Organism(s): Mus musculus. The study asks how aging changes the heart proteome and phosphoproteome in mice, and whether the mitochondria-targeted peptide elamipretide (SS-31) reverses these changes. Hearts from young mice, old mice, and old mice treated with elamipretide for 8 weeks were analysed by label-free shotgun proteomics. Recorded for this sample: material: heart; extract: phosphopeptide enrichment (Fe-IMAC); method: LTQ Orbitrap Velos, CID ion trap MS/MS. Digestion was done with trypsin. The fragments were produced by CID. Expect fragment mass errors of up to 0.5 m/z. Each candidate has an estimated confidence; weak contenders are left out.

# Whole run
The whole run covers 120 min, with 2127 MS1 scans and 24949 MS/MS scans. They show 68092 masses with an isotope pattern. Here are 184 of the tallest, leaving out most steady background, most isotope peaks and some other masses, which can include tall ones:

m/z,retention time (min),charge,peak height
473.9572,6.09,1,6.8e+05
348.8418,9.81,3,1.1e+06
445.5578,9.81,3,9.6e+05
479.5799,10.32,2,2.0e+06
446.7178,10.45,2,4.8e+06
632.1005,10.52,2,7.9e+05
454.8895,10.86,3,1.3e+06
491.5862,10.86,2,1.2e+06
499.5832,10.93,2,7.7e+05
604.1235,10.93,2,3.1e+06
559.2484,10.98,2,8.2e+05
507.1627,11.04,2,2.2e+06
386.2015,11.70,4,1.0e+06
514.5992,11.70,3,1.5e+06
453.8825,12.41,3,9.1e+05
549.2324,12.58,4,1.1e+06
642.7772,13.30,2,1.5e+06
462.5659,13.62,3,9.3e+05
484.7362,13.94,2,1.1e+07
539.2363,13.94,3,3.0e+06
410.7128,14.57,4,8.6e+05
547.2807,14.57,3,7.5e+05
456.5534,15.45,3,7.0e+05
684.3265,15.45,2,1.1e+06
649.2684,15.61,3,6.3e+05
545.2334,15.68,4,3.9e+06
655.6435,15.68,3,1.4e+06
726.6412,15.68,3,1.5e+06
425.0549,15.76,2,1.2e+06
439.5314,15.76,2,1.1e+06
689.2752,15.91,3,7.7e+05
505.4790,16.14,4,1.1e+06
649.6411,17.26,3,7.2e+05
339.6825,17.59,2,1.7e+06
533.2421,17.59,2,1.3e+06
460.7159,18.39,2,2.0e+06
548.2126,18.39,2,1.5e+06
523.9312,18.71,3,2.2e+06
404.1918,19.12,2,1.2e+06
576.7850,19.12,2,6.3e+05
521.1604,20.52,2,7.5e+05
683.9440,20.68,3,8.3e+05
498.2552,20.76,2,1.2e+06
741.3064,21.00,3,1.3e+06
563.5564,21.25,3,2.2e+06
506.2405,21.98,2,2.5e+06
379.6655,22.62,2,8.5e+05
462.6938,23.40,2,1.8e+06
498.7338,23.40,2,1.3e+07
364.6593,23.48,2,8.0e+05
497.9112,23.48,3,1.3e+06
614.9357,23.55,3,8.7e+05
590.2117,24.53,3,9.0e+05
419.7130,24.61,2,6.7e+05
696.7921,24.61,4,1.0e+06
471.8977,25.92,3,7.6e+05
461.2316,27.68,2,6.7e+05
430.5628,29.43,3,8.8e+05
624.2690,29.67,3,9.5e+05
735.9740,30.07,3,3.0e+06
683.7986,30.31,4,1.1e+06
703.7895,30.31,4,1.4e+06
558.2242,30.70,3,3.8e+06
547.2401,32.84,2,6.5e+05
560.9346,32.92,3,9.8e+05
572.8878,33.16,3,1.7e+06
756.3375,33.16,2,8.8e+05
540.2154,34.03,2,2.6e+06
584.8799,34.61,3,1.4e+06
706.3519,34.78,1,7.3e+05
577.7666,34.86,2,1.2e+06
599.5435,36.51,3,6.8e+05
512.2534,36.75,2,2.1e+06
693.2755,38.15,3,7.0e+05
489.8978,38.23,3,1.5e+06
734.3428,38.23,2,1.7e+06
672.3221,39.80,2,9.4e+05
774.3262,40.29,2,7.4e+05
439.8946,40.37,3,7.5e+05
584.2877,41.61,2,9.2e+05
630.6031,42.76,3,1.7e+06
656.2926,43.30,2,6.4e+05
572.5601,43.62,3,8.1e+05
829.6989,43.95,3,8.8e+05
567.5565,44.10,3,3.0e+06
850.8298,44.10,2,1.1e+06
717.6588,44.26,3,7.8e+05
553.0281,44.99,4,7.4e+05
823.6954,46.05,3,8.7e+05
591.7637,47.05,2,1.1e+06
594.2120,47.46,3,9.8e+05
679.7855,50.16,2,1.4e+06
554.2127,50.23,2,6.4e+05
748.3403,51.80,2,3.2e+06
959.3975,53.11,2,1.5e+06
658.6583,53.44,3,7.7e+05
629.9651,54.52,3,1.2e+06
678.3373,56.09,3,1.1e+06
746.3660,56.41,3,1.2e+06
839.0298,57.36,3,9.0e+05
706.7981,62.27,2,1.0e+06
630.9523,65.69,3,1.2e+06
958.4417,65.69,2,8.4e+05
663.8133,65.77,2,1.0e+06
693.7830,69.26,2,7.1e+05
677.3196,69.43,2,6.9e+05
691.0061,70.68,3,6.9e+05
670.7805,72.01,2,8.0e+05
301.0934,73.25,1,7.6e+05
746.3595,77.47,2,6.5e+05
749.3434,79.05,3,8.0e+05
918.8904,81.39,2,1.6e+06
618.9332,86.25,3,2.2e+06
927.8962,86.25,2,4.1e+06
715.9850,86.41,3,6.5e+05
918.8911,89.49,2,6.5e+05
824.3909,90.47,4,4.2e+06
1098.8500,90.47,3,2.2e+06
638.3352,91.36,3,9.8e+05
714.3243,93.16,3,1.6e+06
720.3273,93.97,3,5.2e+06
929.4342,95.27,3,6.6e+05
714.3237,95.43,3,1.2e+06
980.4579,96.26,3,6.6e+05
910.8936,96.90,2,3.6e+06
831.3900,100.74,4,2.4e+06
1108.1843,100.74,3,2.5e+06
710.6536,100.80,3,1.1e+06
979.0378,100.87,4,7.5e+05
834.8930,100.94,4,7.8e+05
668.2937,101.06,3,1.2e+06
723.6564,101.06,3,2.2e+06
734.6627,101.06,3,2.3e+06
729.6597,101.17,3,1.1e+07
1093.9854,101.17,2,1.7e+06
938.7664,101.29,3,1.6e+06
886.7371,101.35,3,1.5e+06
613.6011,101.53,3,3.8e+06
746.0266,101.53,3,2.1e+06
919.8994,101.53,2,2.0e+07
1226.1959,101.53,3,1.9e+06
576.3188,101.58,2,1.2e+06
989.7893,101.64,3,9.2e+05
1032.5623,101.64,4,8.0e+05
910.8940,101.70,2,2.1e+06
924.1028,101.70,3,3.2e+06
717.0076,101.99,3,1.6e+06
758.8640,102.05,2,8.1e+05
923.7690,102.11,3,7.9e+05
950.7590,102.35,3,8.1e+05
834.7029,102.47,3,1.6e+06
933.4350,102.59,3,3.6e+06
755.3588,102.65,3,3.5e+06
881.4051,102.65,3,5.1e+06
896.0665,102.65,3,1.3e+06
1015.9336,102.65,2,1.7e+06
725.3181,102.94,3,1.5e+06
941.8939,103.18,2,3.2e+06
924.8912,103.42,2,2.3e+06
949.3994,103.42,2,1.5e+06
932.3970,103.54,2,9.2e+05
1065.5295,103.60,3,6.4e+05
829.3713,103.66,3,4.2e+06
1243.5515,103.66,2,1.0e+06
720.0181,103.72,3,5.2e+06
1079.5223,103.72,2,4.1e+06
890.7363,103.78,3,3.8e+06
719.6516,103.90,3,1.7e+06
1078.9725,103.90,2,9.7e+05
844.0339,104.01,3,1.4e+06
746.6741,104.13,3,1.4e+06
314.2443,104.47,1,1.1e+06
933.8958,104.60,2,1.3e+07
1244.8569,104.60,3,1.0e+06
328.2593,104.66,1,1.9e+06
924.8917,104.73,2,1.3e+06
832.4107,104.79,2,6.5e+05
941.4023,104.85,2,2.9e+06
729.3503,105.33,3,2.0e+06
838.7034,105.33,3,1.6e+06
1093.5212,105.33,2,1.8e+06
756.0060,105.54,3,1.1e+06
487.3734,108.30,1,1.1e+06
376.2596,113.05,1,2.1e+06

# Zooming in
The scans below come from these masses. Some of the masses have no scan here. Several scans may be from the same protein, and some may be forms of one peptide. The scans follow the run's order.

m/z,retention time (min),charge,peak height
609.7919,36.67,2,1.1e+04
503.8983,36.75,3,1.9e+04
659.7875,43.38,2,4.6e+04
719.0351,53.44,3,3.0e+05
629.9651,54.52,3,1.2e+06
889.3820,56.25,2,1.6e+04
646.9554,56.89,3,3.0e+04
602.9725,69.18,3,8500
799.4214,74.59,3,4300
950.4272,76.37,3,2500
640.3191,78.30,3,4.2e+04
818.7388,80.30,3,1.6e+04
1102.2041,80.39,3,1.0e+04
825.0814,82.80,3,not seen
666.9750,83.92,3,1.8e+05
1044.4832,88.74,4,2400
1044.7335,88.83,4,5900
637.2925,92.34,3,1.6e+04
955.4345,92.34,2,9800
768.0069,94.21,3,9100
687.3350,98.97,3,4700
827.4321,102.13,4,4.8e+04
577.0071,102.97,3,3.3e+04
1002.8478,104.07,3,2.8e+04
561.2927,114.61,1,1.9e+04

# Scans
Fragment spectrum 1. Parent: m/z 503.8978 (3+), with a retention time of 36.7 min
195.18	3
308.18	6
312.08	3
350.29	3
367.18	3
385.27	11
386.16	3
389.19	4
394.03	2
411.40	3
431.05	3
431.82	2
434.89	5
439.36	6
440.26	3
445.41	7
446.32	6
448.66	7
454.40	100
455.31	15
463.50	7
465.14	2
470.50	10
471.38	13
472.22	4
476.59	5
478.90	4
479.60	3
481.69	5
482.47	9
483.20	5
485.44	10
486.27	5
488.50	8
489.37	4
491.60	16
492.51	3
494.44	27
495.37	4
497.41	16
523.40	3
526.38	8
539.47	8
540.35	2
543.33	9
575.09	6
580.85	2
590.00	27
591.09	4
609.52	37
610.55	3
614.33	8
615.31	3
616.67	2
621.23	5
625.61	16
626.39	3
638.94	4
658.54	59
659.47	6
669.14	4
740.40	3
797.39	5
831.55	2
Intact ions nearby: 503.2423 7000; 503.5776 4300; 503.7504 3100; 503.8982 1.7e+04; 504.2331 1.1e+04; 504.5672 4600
Labelled peaks:
y3-H2O+	454.40
y12++	658.54
y12-H3PO4++ or y11++	609.52
y3-H2O+ isotope	455.31
y4+	543.33
y5+	614.33
b8+	797.39
b6+	669.14
y2+	312.08
b2+	195.18
b7+	740.40
y5+ isotope	615.31
b8-H3PO4++	350.29
Call: GHPS[+79.9663]PLAGVAAC[+57.0215]HR
How sure: almost certain, 99%
Runners-up: none in contention
Source protein: Anion exchange protein (Slc4a3, Q9ERP4)

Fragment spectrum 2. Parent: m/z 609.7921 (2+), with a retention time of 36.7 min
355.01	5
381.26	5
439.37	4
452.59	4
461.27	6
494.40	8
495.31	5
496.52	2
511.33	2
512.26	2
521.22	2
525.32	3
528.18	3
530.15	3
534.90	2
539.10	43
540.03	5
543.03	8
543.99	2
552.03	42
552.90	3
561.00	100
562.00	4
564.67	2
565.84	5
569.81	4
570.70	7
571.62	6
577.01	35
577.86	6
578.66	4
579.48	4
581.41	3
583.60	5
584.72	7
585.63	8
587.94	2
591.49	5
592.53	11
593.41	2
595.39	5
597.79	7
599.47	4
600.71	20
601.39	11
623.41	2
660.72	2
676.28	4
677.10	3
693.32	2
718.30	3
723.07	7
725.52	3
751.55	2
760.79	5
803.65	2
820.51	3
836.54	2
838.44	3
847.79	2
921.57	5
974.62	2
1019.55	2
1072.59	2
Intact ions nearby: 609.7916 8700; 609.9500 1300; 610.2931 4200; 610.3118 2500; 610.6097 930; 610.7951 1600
Labelled peaks:
p-H3PO4++	561.00
p-H2O++	600.71
y4+	494.40
y3+	381.26
y8-H3PO4+	921.57
b7+	838.44
y5+	623.41
y6+	751.55
b9-H3PO4+	974.62
Call: AQTS[+79.9663]KELSFK
How sure: more likely than not, 75%
Runners-up: AQT[+79.9663]SKELSFK (less likely, 20%)
The site of the modification is ambiguous.
Source protein: Isoform 2 of Sorbin and SH3 domain-containing protein 2 (Sorbs2, Q3UTJ2-2) (or a close relative)

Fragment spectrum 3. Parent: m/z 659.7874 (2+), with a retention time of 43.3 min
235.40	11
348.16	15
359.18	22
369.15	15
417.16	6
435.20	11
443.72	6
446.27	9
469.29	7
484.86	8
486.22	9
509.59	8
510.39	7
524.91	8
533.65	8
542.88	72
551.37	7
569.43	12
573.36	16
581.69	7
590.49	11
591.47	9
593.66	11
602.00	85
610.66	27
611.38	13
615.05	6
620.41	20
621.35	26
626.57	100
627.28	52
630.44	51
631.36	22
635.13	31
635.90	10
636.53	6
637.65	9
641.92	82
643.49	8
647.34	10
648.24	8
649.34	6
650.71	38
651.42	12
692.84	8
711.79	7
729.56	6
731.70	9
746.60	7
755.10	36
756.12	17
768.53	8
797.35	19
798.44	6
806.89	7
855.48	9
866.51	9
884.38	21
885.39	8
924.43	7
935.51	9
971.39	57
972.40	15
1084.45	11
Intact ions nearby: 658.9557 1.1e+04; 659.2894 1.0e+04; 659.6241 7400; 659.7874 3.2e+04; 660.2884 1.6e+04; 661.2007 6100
Labelled peaks:
y10++	542.88
y9+	971.39
y6+	630.44
p-H2O++	650.71
y6+ isotope	631.36
y3+	359.18
y8+	884.38
y7+	797.35
b3+	348.16
y9+ isotope	972.40
y10+	1084.45
b4+	435.20
y9++	486.22
y4+	446.27
y8+ isotope	885.39
b4-H2O+	417.16
y7+ isotope	798.44
Call: SFISSS[+79.9663]PSSPSR
How sure: highly likely, 95%
Runners-up: none in contention
Source protein: Isoform 2 of Sorbin and SH3 domain-containing protein 2 (Sorbs2, Q3UTJ2-2) (or a close relative)

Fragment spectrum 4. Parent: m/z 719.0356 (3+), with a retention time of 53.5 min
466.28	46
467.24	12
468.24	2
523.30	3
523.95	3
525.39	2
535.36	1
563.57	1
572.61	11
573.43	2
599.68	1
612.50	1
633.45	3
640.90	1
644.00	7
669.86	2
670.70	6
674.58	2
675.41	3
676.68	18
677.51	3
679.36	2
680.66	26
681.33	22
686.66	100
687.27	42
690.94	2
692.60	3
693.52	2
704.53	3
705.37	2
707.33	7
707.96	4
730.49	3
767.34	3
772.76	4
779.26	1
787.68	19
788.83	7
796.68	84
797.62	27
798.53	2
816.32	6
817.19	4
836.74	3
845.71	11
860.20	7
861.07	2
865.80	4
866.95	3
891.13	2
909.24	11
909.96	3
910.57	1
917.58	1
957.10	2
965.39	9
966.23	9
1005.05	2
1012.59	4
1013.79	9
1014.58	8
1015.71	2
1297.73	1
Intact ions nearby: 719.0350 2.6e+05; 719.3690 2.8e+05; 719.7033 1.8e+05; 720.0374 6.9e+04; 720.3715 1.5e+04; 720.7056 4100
Labelled peaks:
p-H3PO4+++	686.66
b16-H3PO4++ or b8+	796.68
y4+	466.28
y12++	680.66
a7+	681.33
y19+++	676.68
y4+ isotope	467.24
b16++	845.71
y10++	572.61
y17++	909.24
y18++ or y19-H3PO4++	965.39
y19++	1013.79
y17-H3PO4++	860.20
b10+	1012.59
y10-H3PO4++	523.30
y6+	730.49
y5+	633.45
b13++	669.86
y5-H3PO4+	535.36
Call: KPLSVSPSTDGLRSPS[+79.9663]PPPR
How sure: more likely than not, 75%
Runners-up: KPLSVSPSTDGLRS[+79.9663]PSPPPR (less likely, 20%)
The site of the modification is ambiguous.
Source protein: Isoform 2 of Sorbin and SH3 domain-containing protein 2 (Sorbs2, Q3UTJ2-2) (or a close relative)

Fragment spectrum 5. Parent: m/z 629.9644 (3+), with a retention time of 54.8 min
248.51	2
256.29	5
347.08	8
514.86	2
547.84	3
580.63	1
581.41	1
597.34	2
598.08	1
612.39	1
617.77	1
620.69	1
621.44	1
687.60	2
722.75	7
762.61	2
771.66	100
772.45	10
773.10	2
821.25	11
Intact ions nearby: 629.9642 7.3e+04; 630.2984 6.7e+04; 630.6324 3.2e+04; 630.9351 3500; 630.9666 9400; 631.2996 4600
Labelled peaks:
y14++	771.66
y15++	821.25
b3+	347.08
y15+++	547.84
p-H3PO4+++	597.34
y14-H2O++	762.61
Call: SC[+57.0215]VPAPRPSAPDLS[+79.9663]PTR
How sure: more likely than not, 75%
Runners-up: SC[+57.0215]VPAPRPS[+79.9663]APDLSPTR (less likely, 10%)
The site of the modification is ambiguous.
Source protein: Isoform 2 of Sorbin and SH3 domain-containing protein 2 (Sorbs2, Q3UTJ2-2) (or a close relative)

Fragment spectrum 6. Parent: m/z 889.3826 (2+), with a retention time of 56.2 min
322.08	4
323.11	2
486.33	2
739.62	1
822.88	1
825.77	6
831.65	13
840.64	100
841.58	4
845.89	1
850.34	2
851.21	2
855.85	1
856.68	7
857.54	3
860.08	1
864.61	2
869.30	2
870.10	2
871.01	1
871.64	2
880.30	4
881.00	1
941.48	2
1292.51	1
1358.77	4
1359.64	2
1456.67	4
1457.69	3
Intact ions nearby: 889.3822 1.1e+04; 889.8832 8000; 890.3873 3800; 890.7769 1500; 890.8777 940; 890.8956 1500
Labelled peaks:
p-H3PO4++	840.64
y2+	322.08
b14-H3PO4+	1358.77
b14+	1456.67
p-H2O++	880.30
b14+ isotope	1457.69
b4+	486.33
b14-H3PO4+ isotope	1359.64
Call: SLERPSS[+79.9663]SASMAGDFR
How sure: about even, 45%
Runners-up: SLERPS[+79.9663]SSASMAGDFR (less likely, 35%); SLERPSSSAS[+79.9663]MAGDFR (less likely, 5%)
The site of the modification is ambiguous.
Source protein: Isoform 2 of Sorbin and SH3 domain-containing protein 2 (Sorbs2, Q3UTJ2-2) (or a close relative)

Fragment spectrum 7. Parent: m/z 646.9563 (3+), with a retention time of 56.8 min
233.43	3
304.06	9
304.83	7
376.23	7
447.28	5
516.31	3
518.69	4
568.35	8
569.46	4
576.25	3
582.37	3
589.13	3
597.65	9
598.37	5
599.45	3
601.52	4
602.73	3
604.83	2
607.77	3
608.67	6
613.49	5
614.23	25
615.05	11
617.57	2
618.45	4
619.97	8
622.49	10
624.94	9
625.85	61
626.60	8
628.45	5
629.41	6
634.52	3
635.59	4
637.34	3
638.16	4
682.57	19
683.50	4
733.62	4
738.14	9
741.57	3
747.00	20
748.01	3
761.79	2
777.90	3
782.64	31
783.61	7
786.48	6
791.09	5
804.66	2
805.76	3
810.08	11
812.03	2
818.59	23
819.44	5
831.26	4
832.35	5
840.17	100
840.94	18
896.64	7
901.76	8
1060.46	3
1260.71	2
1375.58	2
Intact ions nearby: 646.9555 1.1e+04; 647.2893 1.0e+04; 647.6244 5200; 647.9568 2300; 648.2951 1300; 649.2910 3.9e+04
Labelled peaks:
y14++	840.17
y13++	782.64
p-H3PO4+++	614.23
b14++	818.59
y12++	747.00
y11++	682.57
y2+	304.06
y10++	624.94
y12-H2O++ or y12-NH3++	738.14
y9++	568.35
y15++	896.64
b3+	376.23
b4+	447.28
y14-H3PO4++	791.09
y8++	518.69
y13-H3PO4++	733.62
y4+	516.31
b5+	576.25
y6+	741.57
Call: M[+15.9949]LDAEDIVNT[+79.9663]PKPDER
How sure: almost certain, 99%
Runners-up: none in contention
Source protein: Alpha-actinin-2 (Actn2, Q9JI91)

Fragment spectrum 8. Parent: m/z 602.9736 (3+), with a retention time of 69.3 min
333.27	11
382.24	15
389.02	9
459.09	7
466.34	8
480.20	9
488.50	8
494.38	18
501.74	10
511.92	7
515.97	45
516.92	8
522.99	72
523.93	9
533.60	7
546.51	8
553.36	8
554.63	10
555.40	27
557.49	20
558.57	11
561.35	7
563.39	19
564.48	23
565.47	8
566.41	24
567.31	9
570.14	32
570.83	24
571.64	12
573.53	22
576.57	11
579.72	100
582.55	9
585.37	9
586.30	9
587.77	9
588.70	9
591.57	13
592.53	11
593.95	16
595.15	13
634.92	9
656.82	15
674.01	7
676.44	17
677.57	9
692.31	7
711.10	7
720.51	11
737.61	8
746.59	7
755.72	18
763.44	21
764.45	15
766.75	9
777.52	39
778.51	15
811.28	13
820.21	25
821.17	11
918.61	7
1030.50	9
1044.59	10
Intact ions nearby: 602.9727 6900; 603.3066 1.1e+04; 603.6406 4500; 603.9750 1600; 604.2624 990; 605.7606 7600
Labelled peaks:
y15+++	579.72
y9++	522.99
b10++	515.97
y6+	777.52
y14++	820.21
b11++	566.41
b7+	763.44
y4+	563.39
y13++	755.72
y5+	676.44
y6+ isotope	778.51
b7++	382.24
y2+	333.27
y9+	1044.59
y10++	587.77
b10+	1030.50
y5+ isotope	677.57
y12-H2O++	711.10
Call: APEAQHEPGITITEWK
How sure: almost certain, 99%
Runners-up: none in contention
Source protein: Phosphorylase b kinase regulatory subunit beta (Phkb, Q7TSH2)

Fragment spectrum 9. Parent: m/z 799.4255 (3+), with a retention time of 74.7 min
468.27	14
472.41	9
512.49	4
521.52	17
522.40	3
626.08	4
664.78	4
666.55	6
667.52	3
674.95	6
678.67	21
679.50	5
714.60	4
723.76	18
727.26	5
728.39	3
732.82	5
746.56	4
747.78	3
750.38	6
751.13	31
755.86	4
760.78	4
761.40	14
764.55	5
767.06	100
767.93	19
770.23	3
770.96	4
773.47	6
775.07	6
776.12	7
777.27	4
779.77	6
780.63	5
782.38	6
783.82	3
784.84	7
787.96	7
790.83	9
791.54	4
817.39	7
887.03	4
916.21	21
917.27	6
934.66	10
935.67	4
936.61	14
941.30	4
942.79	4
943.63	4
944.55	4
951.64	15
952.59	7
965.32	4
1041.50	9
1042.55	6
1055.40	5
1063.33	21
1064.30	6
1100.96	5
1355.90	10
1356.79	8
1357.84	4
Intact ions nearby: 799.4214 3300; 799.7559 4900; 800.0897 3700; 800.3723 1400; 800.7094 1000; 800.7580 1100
Labelled peaks:
p-H3PO4+++	767.06
b12++	678.67
b19++	1063.33
b17-H3PO4++	916.21
y13++	723.76
y9++	521.52
b8+	951.64
y4+	468.27
y16++ or b8-NH3+	934.66
b12+	1355.90
y9+	1041.50
y9-H3PO4++	472.41
b12+ isotope	1356.79
b8+ isotope	952.59
y9+ isotope	1042.55
b13++	727.26
y18++	1055.40
y12-H3PO4++	626.08
y6+	746.56
Call: SSILQHERPPPLPPTPT[+79.9663]PVPR
How sure: more likely than not, 65%
Runners-up: SSILQHERPPPLPPT[+79.9663]PTPVPR (less likely, 30%)
The site of the modification is ambiguous.
Source protein: Isoform 2 of Sorbin and SH3 domain-containing protein 2 (Sorbs2, Q3UTJ2-2) (or a close relative)

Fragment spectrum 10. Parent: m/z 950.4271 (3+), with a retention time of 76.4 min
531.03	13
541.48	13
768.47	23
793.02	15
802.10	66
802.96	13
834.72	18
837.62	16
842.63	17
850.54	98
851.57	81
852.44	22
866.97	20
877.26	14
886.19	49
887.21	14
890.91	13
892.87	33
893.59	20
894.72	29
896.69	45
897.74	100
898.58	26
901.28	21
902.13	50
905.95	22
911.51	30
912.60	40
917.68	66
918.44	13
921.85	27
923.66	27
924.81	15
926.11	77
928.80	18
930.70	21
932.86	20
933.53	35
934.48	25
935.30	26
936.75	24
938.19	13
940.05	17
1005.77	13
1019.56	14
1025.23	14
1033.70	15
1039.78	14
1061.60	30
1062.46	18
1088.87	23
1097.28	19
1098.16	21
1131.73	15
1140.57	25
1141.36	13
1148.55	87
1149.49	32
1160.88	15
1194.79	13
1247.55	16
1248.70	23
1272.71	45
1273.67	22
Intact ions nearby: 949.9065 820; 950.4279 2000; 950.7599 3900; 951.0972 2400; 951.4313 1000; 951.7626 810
Labelled peaks:
y7-H3PO4+	850.54
y9+	1148.55
p-H3PO4+++	917.68
b15++	802.10
b17-H2O++	886.19
b12+	1272.71
y9+ isotope	1149.49
y8+	1061.60
b21++	1140.57
b12+ isotope	1273.67
b20++	1097.28
y8+ isotope	1062.46
b16-H2O++	842.63
y10+	1247.55
Call: ALDYVQDHSSGVSNEVSIYQSS[+79.9663]IDR
How sure: about even, 45%
Runners-up: ALDYVQDHSSGVSNEVSIYQS[+79.9663]SIDR (less likely, 25%)
The site of the modification is ambiguous.
Source protein: Isoform 2 of Sorbin and SH3 domain-containing protein 2 (Sorbs2, Q3UTJ2-2) (or a close relative), if the peptide is right

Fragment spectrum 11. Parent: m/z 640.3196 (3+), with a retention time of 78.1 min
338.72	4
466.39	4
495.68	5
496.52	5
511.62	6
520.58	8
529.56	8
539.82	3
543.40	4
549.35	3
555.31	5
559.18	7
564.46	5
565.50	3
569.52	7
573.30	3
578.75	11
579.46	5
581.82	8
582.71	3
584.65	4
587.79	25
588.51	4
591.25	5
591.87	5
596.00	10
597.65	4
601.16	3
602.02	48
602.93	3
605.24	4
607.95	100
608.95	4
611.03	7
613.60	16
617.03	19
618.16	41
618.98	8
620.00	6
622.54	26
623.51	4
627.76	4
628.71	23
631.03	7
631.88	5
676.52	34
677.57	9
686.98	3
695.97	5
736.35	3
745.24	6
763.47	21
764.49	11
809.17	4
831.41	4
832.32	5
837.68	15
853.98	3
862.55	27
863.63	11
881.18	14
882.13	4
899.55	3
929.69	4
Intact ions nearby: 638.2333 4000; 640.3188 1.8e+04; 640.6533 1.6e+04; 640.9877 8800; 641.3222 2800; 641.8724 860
Labelled peaks:
p-H3PO4+++	607.95
y11++	618.16
y6+	676.52
y8+	862.55
b12++	622.54
y16+++	587.79
y7+	763.47
y17+++	617.03
b12-H2O++	613.60
y15++	837.68
y16++	881.18
y8+ isotope	863.63
y7+ isotope	764.49
b11++	578.75
y6+ isotope	677.57
y5+	579.46
y4+	466.39
b9-H3PO4+	831.41
Call: ASSGKSS[+79.9663]PFKVSPLSFGR
How sure: about even, 60%
Runners-up: ASSGKS[+79.9663]SPFKVSPLSFGR (less likely, 35%)
The site of the modification is ambiguous.
Source protein: Caveolae-associated protein 2 (Cavin2, Q63918)

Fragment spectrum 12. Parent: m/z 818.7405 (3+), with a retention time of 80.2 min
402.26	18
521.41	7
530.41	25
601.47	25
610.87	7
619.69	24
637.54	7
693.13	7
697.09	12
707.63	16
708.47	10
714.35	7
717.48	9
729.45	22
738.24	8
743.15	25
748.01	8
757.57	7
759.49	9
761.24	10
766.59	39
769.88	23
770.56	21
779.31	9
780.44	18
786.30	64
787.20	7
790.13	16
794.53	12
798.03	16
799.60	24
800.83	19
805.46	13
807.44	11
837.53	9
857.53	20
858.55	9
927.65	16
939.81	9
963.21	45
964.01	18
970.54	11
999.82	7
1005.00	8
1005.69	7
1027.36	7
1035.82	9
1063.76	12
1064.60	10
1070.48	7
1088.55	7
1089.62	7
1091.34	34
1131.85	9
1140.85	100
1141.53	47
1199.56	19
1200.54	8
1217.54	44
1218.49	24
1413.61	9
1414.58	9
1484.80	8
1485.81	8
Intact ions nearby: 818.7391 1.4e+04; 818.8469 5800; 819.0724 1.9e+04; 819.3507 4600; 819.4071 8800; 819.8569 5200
Labelled peaks:
b20++ or y10+	1140.85
b17++	963.21
b10+	1217.54
b19++	1091.34
y5+	601.47
y4+	530.41
b13++	743.15
b14++	799.60
b10+ isotope	1218.49
y11++	619.69
y6+	729.45
y7+	857.53
b10-H2O+	1199.56
y3+	402.26
b12++	707.63
b16++	927.65
y8+	970.54
b12+ isotope	1414.58
b12+	1413.61
b20-H2O++	1131.85
y7+ isotope	858.55
b13+	1484.80
b10-H2O+ isotope	1200.54
b13+ isotope	1485.81
y9++	521.41
b9+	1088.55
y17++	999.82
b9-H2O+	1070.48
Call: LTIEEDEEEEPVALQQAQQVR
How sure: almost certain, 99%
Runners-up: none in contention
Source protein: Caveolae-associated protein 2 (Cavin2, Q63918)

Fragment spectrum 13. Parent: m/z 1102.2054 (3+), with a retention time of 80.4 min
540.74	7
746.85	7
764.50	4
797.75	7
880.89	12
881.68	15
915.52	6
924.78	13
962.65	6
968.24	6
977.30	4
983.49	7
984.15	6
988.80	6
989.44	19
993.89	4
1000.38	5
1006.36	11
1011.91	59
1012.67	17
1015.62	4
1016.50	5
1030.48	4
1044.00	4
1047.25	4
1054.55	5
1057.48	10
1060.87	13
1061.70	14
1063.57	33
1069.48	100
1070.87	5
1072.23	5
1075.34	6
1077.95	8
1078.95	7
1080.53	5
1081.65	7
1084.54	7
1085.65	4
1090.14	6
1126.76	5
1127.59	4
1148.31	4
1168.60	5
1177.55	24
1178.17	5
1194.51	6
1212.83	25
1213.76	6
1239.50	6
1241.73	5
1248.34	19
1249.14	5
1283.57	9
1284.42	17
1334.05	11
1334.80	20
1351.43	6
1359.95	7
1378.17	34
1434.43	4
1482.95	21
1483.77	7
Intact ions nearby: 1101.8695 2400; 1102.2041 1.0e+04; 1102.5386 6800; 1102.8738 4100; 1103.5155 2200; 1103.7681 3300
Labelled peaks:
p-H3PO4+++	1069.48
y20++	1011.91
y28++	1378.17
b23-H3PO4++ or y10-NH3+	1063.57
y24++	1212.83
y23++	1177.55
y30++	1482.95
y25++	1248.34
y21++	1060.87
y18++	924.78
y17++	880.89
y27++	1334.05
y26++	1283.57
y9+	983.49
y19++	968.24
y22++	1126.76
y10+	1080.53
y29++	1434.43
Call: TAS[+79.9663]PLSTAAATMVSSSPATPSNIPHKPSQSTAK picked at isotope +1
How sure: about even, 55%
Runners-up: T[+79.9663]ASPLSTAAATMVSSSPATPSNIPHKPSQSTAK picked at isotope +1 (less likely, 20%); T[+79.9663]ASPLSTAAATMVSSSPATPSN[+0.9840]IPHKPSQSTAK (less likely, 20%)
Source protein: CAP-Gly domain-containing linker protein 1 (Clip1, Q922J3)

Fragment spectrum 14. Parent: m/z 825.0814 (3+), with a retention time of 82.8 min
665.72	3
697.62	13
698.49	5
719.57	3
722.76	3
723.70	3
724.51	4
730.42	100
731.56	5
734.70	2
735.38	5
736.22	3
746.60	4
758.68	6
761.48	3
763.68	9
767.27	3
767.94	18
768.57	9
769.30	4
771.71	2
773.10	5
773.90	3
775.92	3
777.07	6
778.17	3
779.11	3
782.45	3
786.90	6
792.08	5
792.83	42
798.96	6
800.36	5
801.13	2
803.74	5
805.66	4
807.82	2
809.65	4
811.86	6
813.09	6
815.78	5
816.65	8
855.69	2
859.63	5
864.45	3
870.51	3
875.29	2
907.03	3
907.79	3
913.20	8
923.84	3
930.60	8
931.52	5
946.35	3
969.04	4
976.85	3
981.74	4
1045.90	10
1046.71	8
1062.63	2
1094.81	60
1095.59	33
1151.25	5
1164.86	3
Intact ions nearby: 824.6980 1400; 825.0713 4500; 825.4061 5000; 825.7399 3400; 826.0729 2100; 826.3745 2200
Labelled peaks: none made
Call: no peptide assigned

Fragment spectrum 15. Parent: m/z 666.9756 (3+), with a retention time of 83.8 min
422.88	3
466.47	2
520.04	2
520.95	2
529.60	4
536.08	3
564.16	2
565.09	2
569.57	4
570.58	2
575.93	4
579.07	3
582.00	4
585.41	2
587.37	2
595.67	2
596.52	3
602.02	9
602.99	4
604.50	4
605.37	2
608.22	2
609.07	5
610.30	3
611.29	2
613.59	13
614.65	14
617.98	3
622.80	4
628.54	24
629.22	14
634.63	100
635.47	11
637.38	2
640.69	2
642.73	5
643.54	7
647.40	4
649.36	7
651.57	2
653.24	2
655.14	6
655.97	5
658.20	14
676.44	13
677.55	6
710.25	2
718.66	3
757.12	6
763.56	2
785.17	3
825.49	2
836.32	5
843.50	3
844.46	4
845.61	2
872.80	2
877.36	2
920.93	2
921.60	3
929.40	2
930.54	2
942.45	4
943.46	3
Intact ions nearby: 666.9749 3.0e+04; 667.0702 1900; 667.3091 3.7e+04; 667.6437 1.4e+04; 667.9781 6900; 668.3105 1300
Labelled peaks:
p-H3PO4+++	634.63
y11++	658.20
y16+++	614.65
b12-H3PO4++	613.59
y6+	676.44
y6+ isotope	677.55
y8-H3PO4+	844.46
y8+	942.45
y7+	843.50
y8+ isotope	943.46
b7-H3PO4+	587.37
b9+	929.40
y8-H3PO4+ isotope	845.61
Call: ASSGKSS[+79.9663]PFKVS[+79.9663]PLSFGR
How sure: about even, 55%
Runners-up: ASSGKS[+79.9663]SPFKVS[+79.9663]PLSFGR (less likely, 30%); ASS[+79.9663]GKSSPFKVS[+79.9663]PLSFGR (less likely, 10%)
The site of the modification is ambiguous.
Source protein: Caveolae-associated protein 2 (Cavin2, Q63918)

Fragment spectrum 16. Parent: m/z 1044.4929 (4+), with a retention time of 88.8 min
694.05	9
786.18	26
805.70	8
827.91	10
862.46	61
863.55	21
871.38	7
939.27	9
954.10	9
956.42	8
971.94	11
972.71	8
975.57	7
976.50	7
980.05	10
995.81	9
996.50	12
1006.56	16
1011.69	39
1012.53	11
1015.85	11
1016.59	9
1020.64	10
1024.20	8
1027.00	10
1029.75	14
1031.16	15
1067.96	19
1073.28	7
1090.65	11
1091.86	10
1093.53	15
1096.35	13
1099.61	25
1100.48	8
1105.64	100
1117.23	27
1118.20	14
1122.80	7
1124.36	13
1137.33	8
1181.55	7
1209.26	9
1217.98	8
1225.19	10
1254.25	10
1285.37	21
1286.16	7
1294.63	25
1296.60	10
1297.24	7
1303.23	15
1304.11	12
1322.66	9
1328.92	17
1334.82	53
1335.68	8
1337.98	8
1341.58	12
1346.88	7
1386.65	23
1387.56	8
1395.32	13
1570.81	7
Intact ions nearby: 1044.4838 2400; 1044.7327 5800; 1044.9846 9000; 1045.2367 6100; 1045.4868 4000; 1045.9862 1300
Labelled peaks:
b30+++	1105.64
y8+	862.46
b19++	1117.23
y15++	786.18
y13+	1386.65
y8+ isotope	863.55
b23++	1303.23
b25++	1395.32
b11+	1341.58
y19++	971.94
b23-H3PO4++	1254.25
y13++	694.05
b21++ or y23-H2O++	1209.26
b17-H3PO4++	954.10
y23++	1217.98
y13+ isotope	1387.56
y15+	1570.81
y9+	975.57
Call: FQHPNTDMLQEKPSSPS[+79.9663]PMPSSTPSPSLNLGSTEEAIR
How sure: about even, 40%
Runners-up: FQHPNTDMLQEKPSS[+79.9663]PSPMPSSTPSPSLNLGSTEEAIR (less likely, 25%); FQHPNTDMLQEKPS[+79.9663]SPSPMPSSTPSPSLNLGSTEEAIR (less likely, 5%)
The site of the modification is ambiguous.
Source protein: Caveolae-associated protein 2 (Cavin2, Q63918), if the peptide is right

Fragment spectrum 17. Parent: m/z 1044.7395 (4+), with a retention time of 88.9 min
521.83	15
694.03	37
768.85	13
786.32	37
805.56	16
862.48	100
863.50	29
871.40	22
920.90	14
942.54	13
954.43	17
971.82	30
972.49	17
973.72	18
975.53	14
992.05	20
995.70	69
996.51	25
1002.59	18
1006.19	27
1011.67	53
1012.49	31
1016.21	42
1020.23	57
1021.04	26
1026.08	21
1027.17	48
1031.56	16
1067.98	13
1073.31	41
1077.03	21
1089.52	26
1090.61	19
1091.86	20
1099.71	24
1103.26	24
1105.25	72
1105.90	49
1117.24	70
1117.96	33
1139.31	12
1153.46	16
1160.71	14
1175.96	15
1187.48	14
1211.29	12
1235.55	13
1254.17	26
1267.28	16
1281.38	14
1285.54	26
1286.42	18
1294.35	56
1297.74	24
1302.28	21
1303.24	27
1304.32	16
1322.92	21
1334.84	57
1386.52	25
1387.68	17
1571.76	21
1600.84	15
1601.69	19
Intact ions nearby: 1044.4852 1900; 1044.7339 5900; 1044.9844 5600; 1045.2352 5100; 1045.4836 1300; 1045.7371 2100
Labelled peaks:
y8+	862.48
b30+++	1105.25
b19++	1117.24
p-H3PO4++++	1020.23
b23-H2O++	1294.35
y13++	694.03
y19++	971.82
y8+ isotope	863.50
b23++	1303.24
b23-H3PO4++	1254.17
y10+	1089.52
b27+++	992.05
y10+ isotope	1090.61
b18-H3PO4++	1002.59
b8-NH3+ or b17-H3PO4++	954.43
b32+++	1153.46
y7+	805.56
b29++	1600.84
y9+	975.53
Call: FQHPNTDMLQEKPSS[+79.9663]PSPMPSSTPSPSLNLGSTEEAIR picked at isotope +1
How sure: less likely, 20%
Runners-up: FQHPNTDMLQEKPSSPS[+79.9663]PMPSSTPSPSLNLGSTEEAIR picked at isotope +1 (less likely, 20%); FQHPNTDMLQEKPSSPS[+79.9663]PMPSSTPSPSLN[+0.9840]LGSTEEAIR (less likely, 20%); FQHPNT[+79.9663]DMLQEKPSSPSPMPSSTPSPSLNLGSTEEAIR picked at isotope +1 (less likely, 5%)
Source protein: Caveolae-associated protein 2 (Cavin2, Q63918), if the peptide is right

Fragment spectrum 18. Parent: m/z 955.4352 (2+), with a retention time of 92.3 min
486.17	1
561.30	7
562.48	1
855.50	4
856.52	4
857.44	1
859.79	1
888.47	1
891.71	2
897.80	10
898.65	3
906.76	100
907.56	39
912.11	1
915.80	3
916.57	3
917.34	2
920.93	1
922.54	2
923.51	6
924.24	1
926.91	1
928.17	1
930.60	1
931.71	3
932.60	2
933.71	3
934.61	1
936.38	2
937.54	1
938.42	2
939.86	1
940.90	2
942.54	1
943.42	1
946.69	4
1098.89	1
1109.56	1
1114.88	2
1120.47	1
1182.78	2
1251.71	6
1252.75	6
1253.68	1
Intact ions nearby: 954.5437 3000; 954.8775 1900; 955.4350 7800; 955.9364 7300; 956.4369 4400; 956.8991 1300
Labelled peaks:
p-H3PO4++	906.76
y4+	561.30
b12-H3PO4+	1251.71
p-H2O++	946.69
y7-H3PO4+	855.50
y4+ isotope	562.48
Call: [-17.0265]-QSFASLALRPQS[+79.9663]PC[+57.0215]ER
How sure: highly likely, 85%
Runners-up: none in contention
Source protein: Ankyrin 3, epithelial (Ank3, S4R2S8)

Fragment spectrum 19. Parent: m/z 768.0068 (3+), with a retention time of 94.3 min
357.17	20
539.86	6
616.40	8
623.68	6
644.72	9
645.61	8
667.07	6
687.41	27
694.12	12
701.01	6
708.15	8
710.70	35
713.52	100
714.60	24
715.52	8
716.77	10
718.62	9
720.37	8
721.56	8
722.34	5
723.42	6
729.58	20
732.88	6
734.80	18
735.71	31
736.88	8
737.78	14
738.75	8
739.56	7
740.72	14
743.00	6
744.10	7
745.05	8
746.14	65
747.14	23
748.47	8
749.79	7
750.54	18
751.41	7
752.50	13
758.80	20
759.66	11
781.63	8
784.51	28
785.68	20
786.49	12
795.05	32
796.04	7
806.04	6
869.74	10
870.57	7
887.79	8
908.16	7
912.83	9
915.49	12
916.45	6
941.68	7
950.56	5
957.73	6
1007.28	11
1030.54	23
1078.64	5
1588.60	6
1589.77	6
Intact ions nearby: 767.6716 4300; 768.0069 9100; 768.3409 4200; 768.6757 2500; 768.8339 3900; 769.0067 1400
Labelled peaks:
y6+	713.52
b13-H3PO4++	746.14
b12-H3PO4++	710.70
b13++	795.05
y7+	784.51
y6+ isotope	714.60
y6++	357.17
b12-H2O++	750.54
b11++	694.12
y8+	915.49
b17++	1007.28
b11-H3PO4++ or y11-H2O++	644.72
y5+	616.40
b15++	908.16
y8+ isotope	916.45
b13+ isotope	1589.77
b13+	1588.60
y13++	732.88
y9++	539.86
y9+	1078.64
Call: KAYS[+79.9663]FC[+57.0215]GTVEYMAPEVVNR picked at isotope +1
How sure: more likely than not, 75%
Runners-up: KAYSFC[+57.0215]GT[+79.9663]VEYMAPEVVNR picked at isotope +1 (less likely, 15%)
The site of the modification is ambiguous.
Source protein: Ribosomal protein S6 kinase alpha-6 (Rps6ka6, Q7TPS0) (or a close relative)

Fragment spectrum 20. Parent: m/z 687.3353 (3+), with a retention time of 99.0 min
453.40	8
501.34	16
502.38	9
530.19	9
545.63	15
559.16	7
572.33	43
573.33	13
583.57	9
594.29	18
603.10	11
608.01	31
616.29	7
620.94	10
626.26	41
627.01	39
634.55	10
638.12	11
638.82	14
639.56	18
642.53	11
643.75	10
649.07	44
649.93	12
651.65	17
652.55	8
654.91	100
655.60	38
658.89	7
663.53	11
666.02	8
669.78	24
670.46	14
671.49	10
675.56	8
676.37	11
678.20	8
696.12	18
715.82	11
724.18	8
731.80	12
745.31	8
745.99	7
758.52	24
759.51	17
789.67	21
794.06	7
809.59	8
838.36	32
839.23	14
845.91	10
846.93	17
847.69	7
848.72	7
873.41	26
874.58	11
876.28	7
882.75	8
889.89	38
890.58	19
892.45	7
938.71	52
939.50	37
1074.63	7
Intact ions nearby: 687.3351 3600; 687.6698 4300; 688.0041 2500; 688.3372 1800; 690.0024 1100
Labelled peaks:
p-H3PO4+++	654.91
y15++	938.71
y4+	572.33
y10++ or y15+++	626.26
y13++	838.36
y6+	873.41
y5+	758.52
y13-H3PO4++	789.67
b11++	594.29
b13-H3PO4++	696.12
y3+	501.34
b11-H3PO4++	545.63
y4+ isotope	573.33
y6+ isotope	874.58
b12-H3PO4++	603.10
b9-H3PO4++	453.40
b7+	809.59
y12-H2O++	745.99
b10+	1074.63
Call: LASLS[+79.9663]EKPPAIDWAYYR
How sure: almost certain, 98%
Runners-up: none in contention
Source protein: ATP synthase peripheral stalk subunit d, mitochondrial (Atp5pd, Q9DCX2)

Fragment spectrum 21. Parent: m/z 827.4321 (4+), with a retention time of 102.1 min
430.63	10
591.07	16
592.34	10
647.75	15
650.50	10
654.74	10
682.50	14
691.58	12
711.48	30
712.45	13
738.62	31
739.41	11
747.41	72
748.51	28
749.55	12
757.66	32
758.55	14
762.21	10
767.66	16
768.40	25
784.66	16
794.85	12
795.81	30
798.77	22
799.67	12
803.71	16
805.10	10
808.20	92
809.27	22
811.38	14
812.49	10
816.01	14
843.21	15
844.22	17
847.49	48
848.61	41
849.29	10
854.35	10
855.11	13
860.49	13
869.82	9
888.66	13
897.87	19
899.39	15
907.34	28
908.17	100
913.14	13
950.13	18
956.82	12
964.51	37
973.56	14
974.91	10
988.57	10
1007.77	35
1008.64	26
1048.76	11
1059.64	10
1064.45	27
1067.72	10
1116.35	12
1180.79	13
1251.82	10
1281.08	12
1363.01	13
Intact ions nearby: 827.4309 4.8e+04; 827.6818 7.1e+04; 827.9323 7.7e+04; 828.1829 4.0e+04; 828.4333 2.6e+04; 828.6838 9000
Labelled peaks:
y16++	808.20
y7+	747.41
y20++	1007.77
y15++	757.66
b8+	711.48
y7+ isotope	748.51
b19++	897.87
b8+ isotope	712.45
b13+	1180.79
y8+	860.49
b19-H2O++	888.66
b27++	1281.08
y9+	988.57
y10+	1059.64
y6+	650.50
Call: PAAVTSALSPEGVLSIQATPASAQAQLPS[+79.9663]PPAAK
How sure: highly likely, 90%
Runners-up: none in contention
Source protein: Heat shock protein beta-6 (Hspb6, Q5EBG6)

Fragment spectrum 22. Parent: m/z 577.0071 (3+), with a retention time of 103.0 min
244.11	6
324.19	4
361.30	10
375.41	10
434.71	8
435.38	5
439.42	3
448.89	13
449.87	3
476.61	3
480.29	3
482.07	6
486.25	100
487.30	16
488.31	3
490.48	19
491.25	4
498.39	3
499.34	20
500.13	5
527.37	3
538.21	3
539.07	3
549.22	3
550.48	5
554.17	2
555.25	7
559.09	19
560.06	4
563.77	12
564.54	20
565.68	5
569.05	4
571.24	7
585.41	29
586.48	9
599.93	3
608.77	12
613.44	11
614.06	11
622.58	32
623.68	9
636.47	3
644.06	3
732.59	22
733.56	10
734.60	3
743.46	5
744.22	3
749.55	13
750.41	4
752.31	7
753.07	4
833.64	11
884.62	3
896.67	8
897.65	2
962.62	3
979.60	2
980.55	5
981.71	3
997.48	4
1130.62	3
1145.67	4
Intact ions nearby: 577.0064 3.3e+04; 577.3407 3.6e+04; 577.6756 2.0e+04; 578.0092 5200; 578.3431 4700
Labelled peaks:
y4+	486.25
b11++	622.58
y5+	585.41
y6+	732.59
b9++	499.34
b9-H2O++	490.48
y4+ isotope	487.30
b7+	749.55
b8++	448.89
b11-H2O++	613.44
y7+	833.64
y6+ isotope	733.56
b7++	375.41
y5+ isotope	586.48
b8+	896.67
y13++	752.31
b7+ isotope	750.41
b6+	636.47
b8+ isotope	897.65
Call: PEAKPLIFTFVPTLR
How sure: almost certain, 99%
Runners-up: none in contention
Source protein: Muscular LMNA-interacting protein (Mlip, Q5FW52)

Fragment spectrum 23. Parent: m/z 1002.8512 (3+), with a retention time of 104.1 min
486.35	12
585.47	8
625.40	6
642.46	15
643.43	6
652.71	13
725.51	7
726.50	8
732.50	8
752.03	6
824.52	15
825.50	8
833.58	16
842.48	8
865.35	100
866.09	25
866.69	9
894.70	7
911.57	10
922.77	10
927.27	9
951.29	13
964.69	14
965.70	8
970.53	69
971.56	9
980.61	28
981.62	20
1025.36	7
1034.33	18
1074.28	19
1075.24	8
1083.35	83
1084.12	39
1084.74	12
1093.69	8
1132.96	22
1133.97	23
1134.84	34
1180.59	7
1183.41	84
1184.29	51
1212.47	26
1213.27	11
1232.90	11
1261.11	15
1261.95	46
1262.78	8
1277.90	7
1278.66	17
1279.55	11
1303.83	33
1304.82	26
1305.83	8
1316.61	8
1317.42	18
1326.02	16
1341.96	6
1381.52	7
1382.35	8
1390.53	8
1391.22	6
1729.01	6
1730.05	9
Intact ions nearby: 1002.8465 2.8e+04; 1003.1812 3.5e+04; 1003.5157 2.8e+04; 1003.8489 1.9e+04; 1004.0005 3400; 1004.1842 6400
Compared with scan 22, the neutral mass is about 1277.53 Da heavier. Recurring here: that scan's y5+, y6+, y7+ and y13++.
Labelled peaks:
y15++	865.35
y21++	1183.41
y19++	1083.35
p-H3PO4+++	970.53
y11+	1303.83
y8+	980.61
b23-H3PO4++ or y23-H3PO4++	1212.47
y11+ isotope	1304.82
y20++	1132.96
y8+ isotope	981.62
y19-H2O++	1074.28
y19-H3PO4++	1034.33
b12+	1278.66
y7+	833.58
y24++	1326.02
b8-H2O+	824.52
b6+	642.46
y11++	652.71
y17++	951.29
y4+ or b4+	486.35
b12+ isotope	1279.55
y22++	1232.90
b9-H3PO4+	911.57
y16++	922.77
y25+++	927.27
y9+	1093.69
y6+	732.50
y25++	1390.53
b8+	842.48
y5+	585.47
b7-NH3+	726.50
b12-H3PO4+	1180.59
y25-H2O++	1381.52
b7-H2O+	725.51
y25-H3PO4+++	894.70
b6+ isotope	643.43
y13++	752.03
b6-NH3+	625.40
y15+	1729.01
Call: NLEEGVTVS[+79.9663]PGDPEAKPLIFTFVPTLR
How sure: almost certain, 99%
Runners-up: none in contention
Source protein: a variant or close relative of Muscular LMNA-interacting protein (Mlip, Q5FW52)

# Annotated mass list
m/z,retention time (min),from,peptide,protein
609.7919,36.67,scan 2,AQTS[+79.9663]KELSFK (site uncertain),Sorbs2 (or a close relative)
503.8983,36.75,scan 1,GHPS[+79.9663]PLAGVAAC[+57.0215]HR,Slc4a3
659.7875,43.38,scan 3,SFISSS[+79.9663]PSSPSR,Sorbs2 (or a close relative)
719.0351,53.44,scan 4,KPLSVSPSTDGLRSPS[+79.9663]PPPR (site uncertain),Sorbs2 (or a close relative)
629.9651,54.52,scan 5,SC[+57.0215]VPAPRPSAPDLS[+79.9663]PTR (site uncertain),Sorbs2 (or a close relative)
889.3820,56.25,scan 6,SLERPSS[+79.9663]SASMAGDFR (site uncertain),Sorbs2 (or a close relative)
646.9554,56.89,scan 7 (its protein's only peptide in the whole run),M[+15.9949]LDAEDIVNT[+79.9663]PKPDER,Actn2 (rests on one peptide)
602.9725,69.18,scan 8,APEAQHEPGITITEWK,Phkb
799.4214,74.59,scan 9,SSILQHERPPPLPPTPT[+79.9663]PVPR (site uncertain),Sorbs2 (or a close relative)
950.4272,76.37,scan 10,ALDYVQDHSSGVSNEVSIYQSS[+79.9663]IDR (only a guess),"Sorbs2 (or a close relative), if the peptide is right"
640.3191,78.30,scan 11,ASSGKSS[+79.9663]PFKVSPLSFGR (site uncertain),Cavin2
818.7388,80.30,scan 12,LTIEEDEEEEPVALQQAQQVR,Cavin2
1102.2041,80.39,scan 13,TAS[+79.9663]PLSTAAATMVSSSPATPSNIPHKPSQSTAK picked at isotope +1 (modification uncertain),Clip1
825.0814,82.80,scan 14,unlabelled,-
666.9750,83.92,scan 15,ASSGKSS[+79.9663]PFKVS[+79.9663]PLSFGR (site uncertain),Cavin2
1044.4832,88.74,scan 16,FQHPNTDMLQEKPSSPS[+79.9663]PMPSSTPSPSLNLGSTEEAIR (only a guess),"Cavin2, if the peptide is right"
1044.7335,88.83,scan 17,FQHPNTDMLQEKPSS[+79.9663]PSPMPSSTPSPSLNLGSTEEAIR picked at isotope +1 (only a guess),"Cavin2, if the peptide is right"
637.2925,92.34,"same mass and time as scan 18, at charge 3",[-17.0265]-QSFASLALRPQS[+79.9663]PC[+57.0215]ER,Ank3
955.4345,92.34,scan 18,[-17.0265]-QSFASLALRPQS[+79.9663]PC[+57.0215]ER,Ank3
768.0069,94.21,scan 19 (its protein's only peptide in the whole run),KAYS[+79.9663]FC[+57.0215]GTVEYMAPEVVNR picked at isotope +1 (site uncertain),Rps6ka6 (or a close relative) (rests on one peptide)
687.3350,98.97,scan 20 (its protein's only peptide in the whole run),LASLS[+79.9663]EKPPAIDWAYYR,Atp5pd (rests on one peptide)
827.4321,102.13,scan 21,PAAVTSALSPEGVLSIQATPASAQAQLPS[+79.9663]PPAAK,Hspb6
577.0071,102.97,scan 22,PEAKPLIFTFVPTLR,Mlip
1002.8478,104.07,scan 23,NLEEGVTVS[+79.9663]PGDPEAKPLIFTFVPTLR,a variant or close relative of Mlip
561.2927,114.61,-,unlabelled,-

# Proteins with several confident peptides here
- Scans 2, 3, 4, 5, 6 and 9: 6 peptides of Isoform 2 of Sorbin and SH3 domain-containing protein 2 (Sorbs2, Q3UTJ2-2). These scans cover residues 315-335, 340-376, 434-449, 489-500 and 1071-1080 of its 1295 residues. Each could also come from a close relative. Scan 10 may belong here too.
- Scans 11, 12 and 15: 2 peptides of Caveolae-associated protein 2 (Cavin2, Q63918). These scans cover residues 282-299 and 367-387 of its 418 residues. Scans 16 and 17 may belong here too.
- Scans 22 and 23: 2 peptides of Muscular LMNA-interacting protein (Mlip, Q5FW52) or of its close relatives.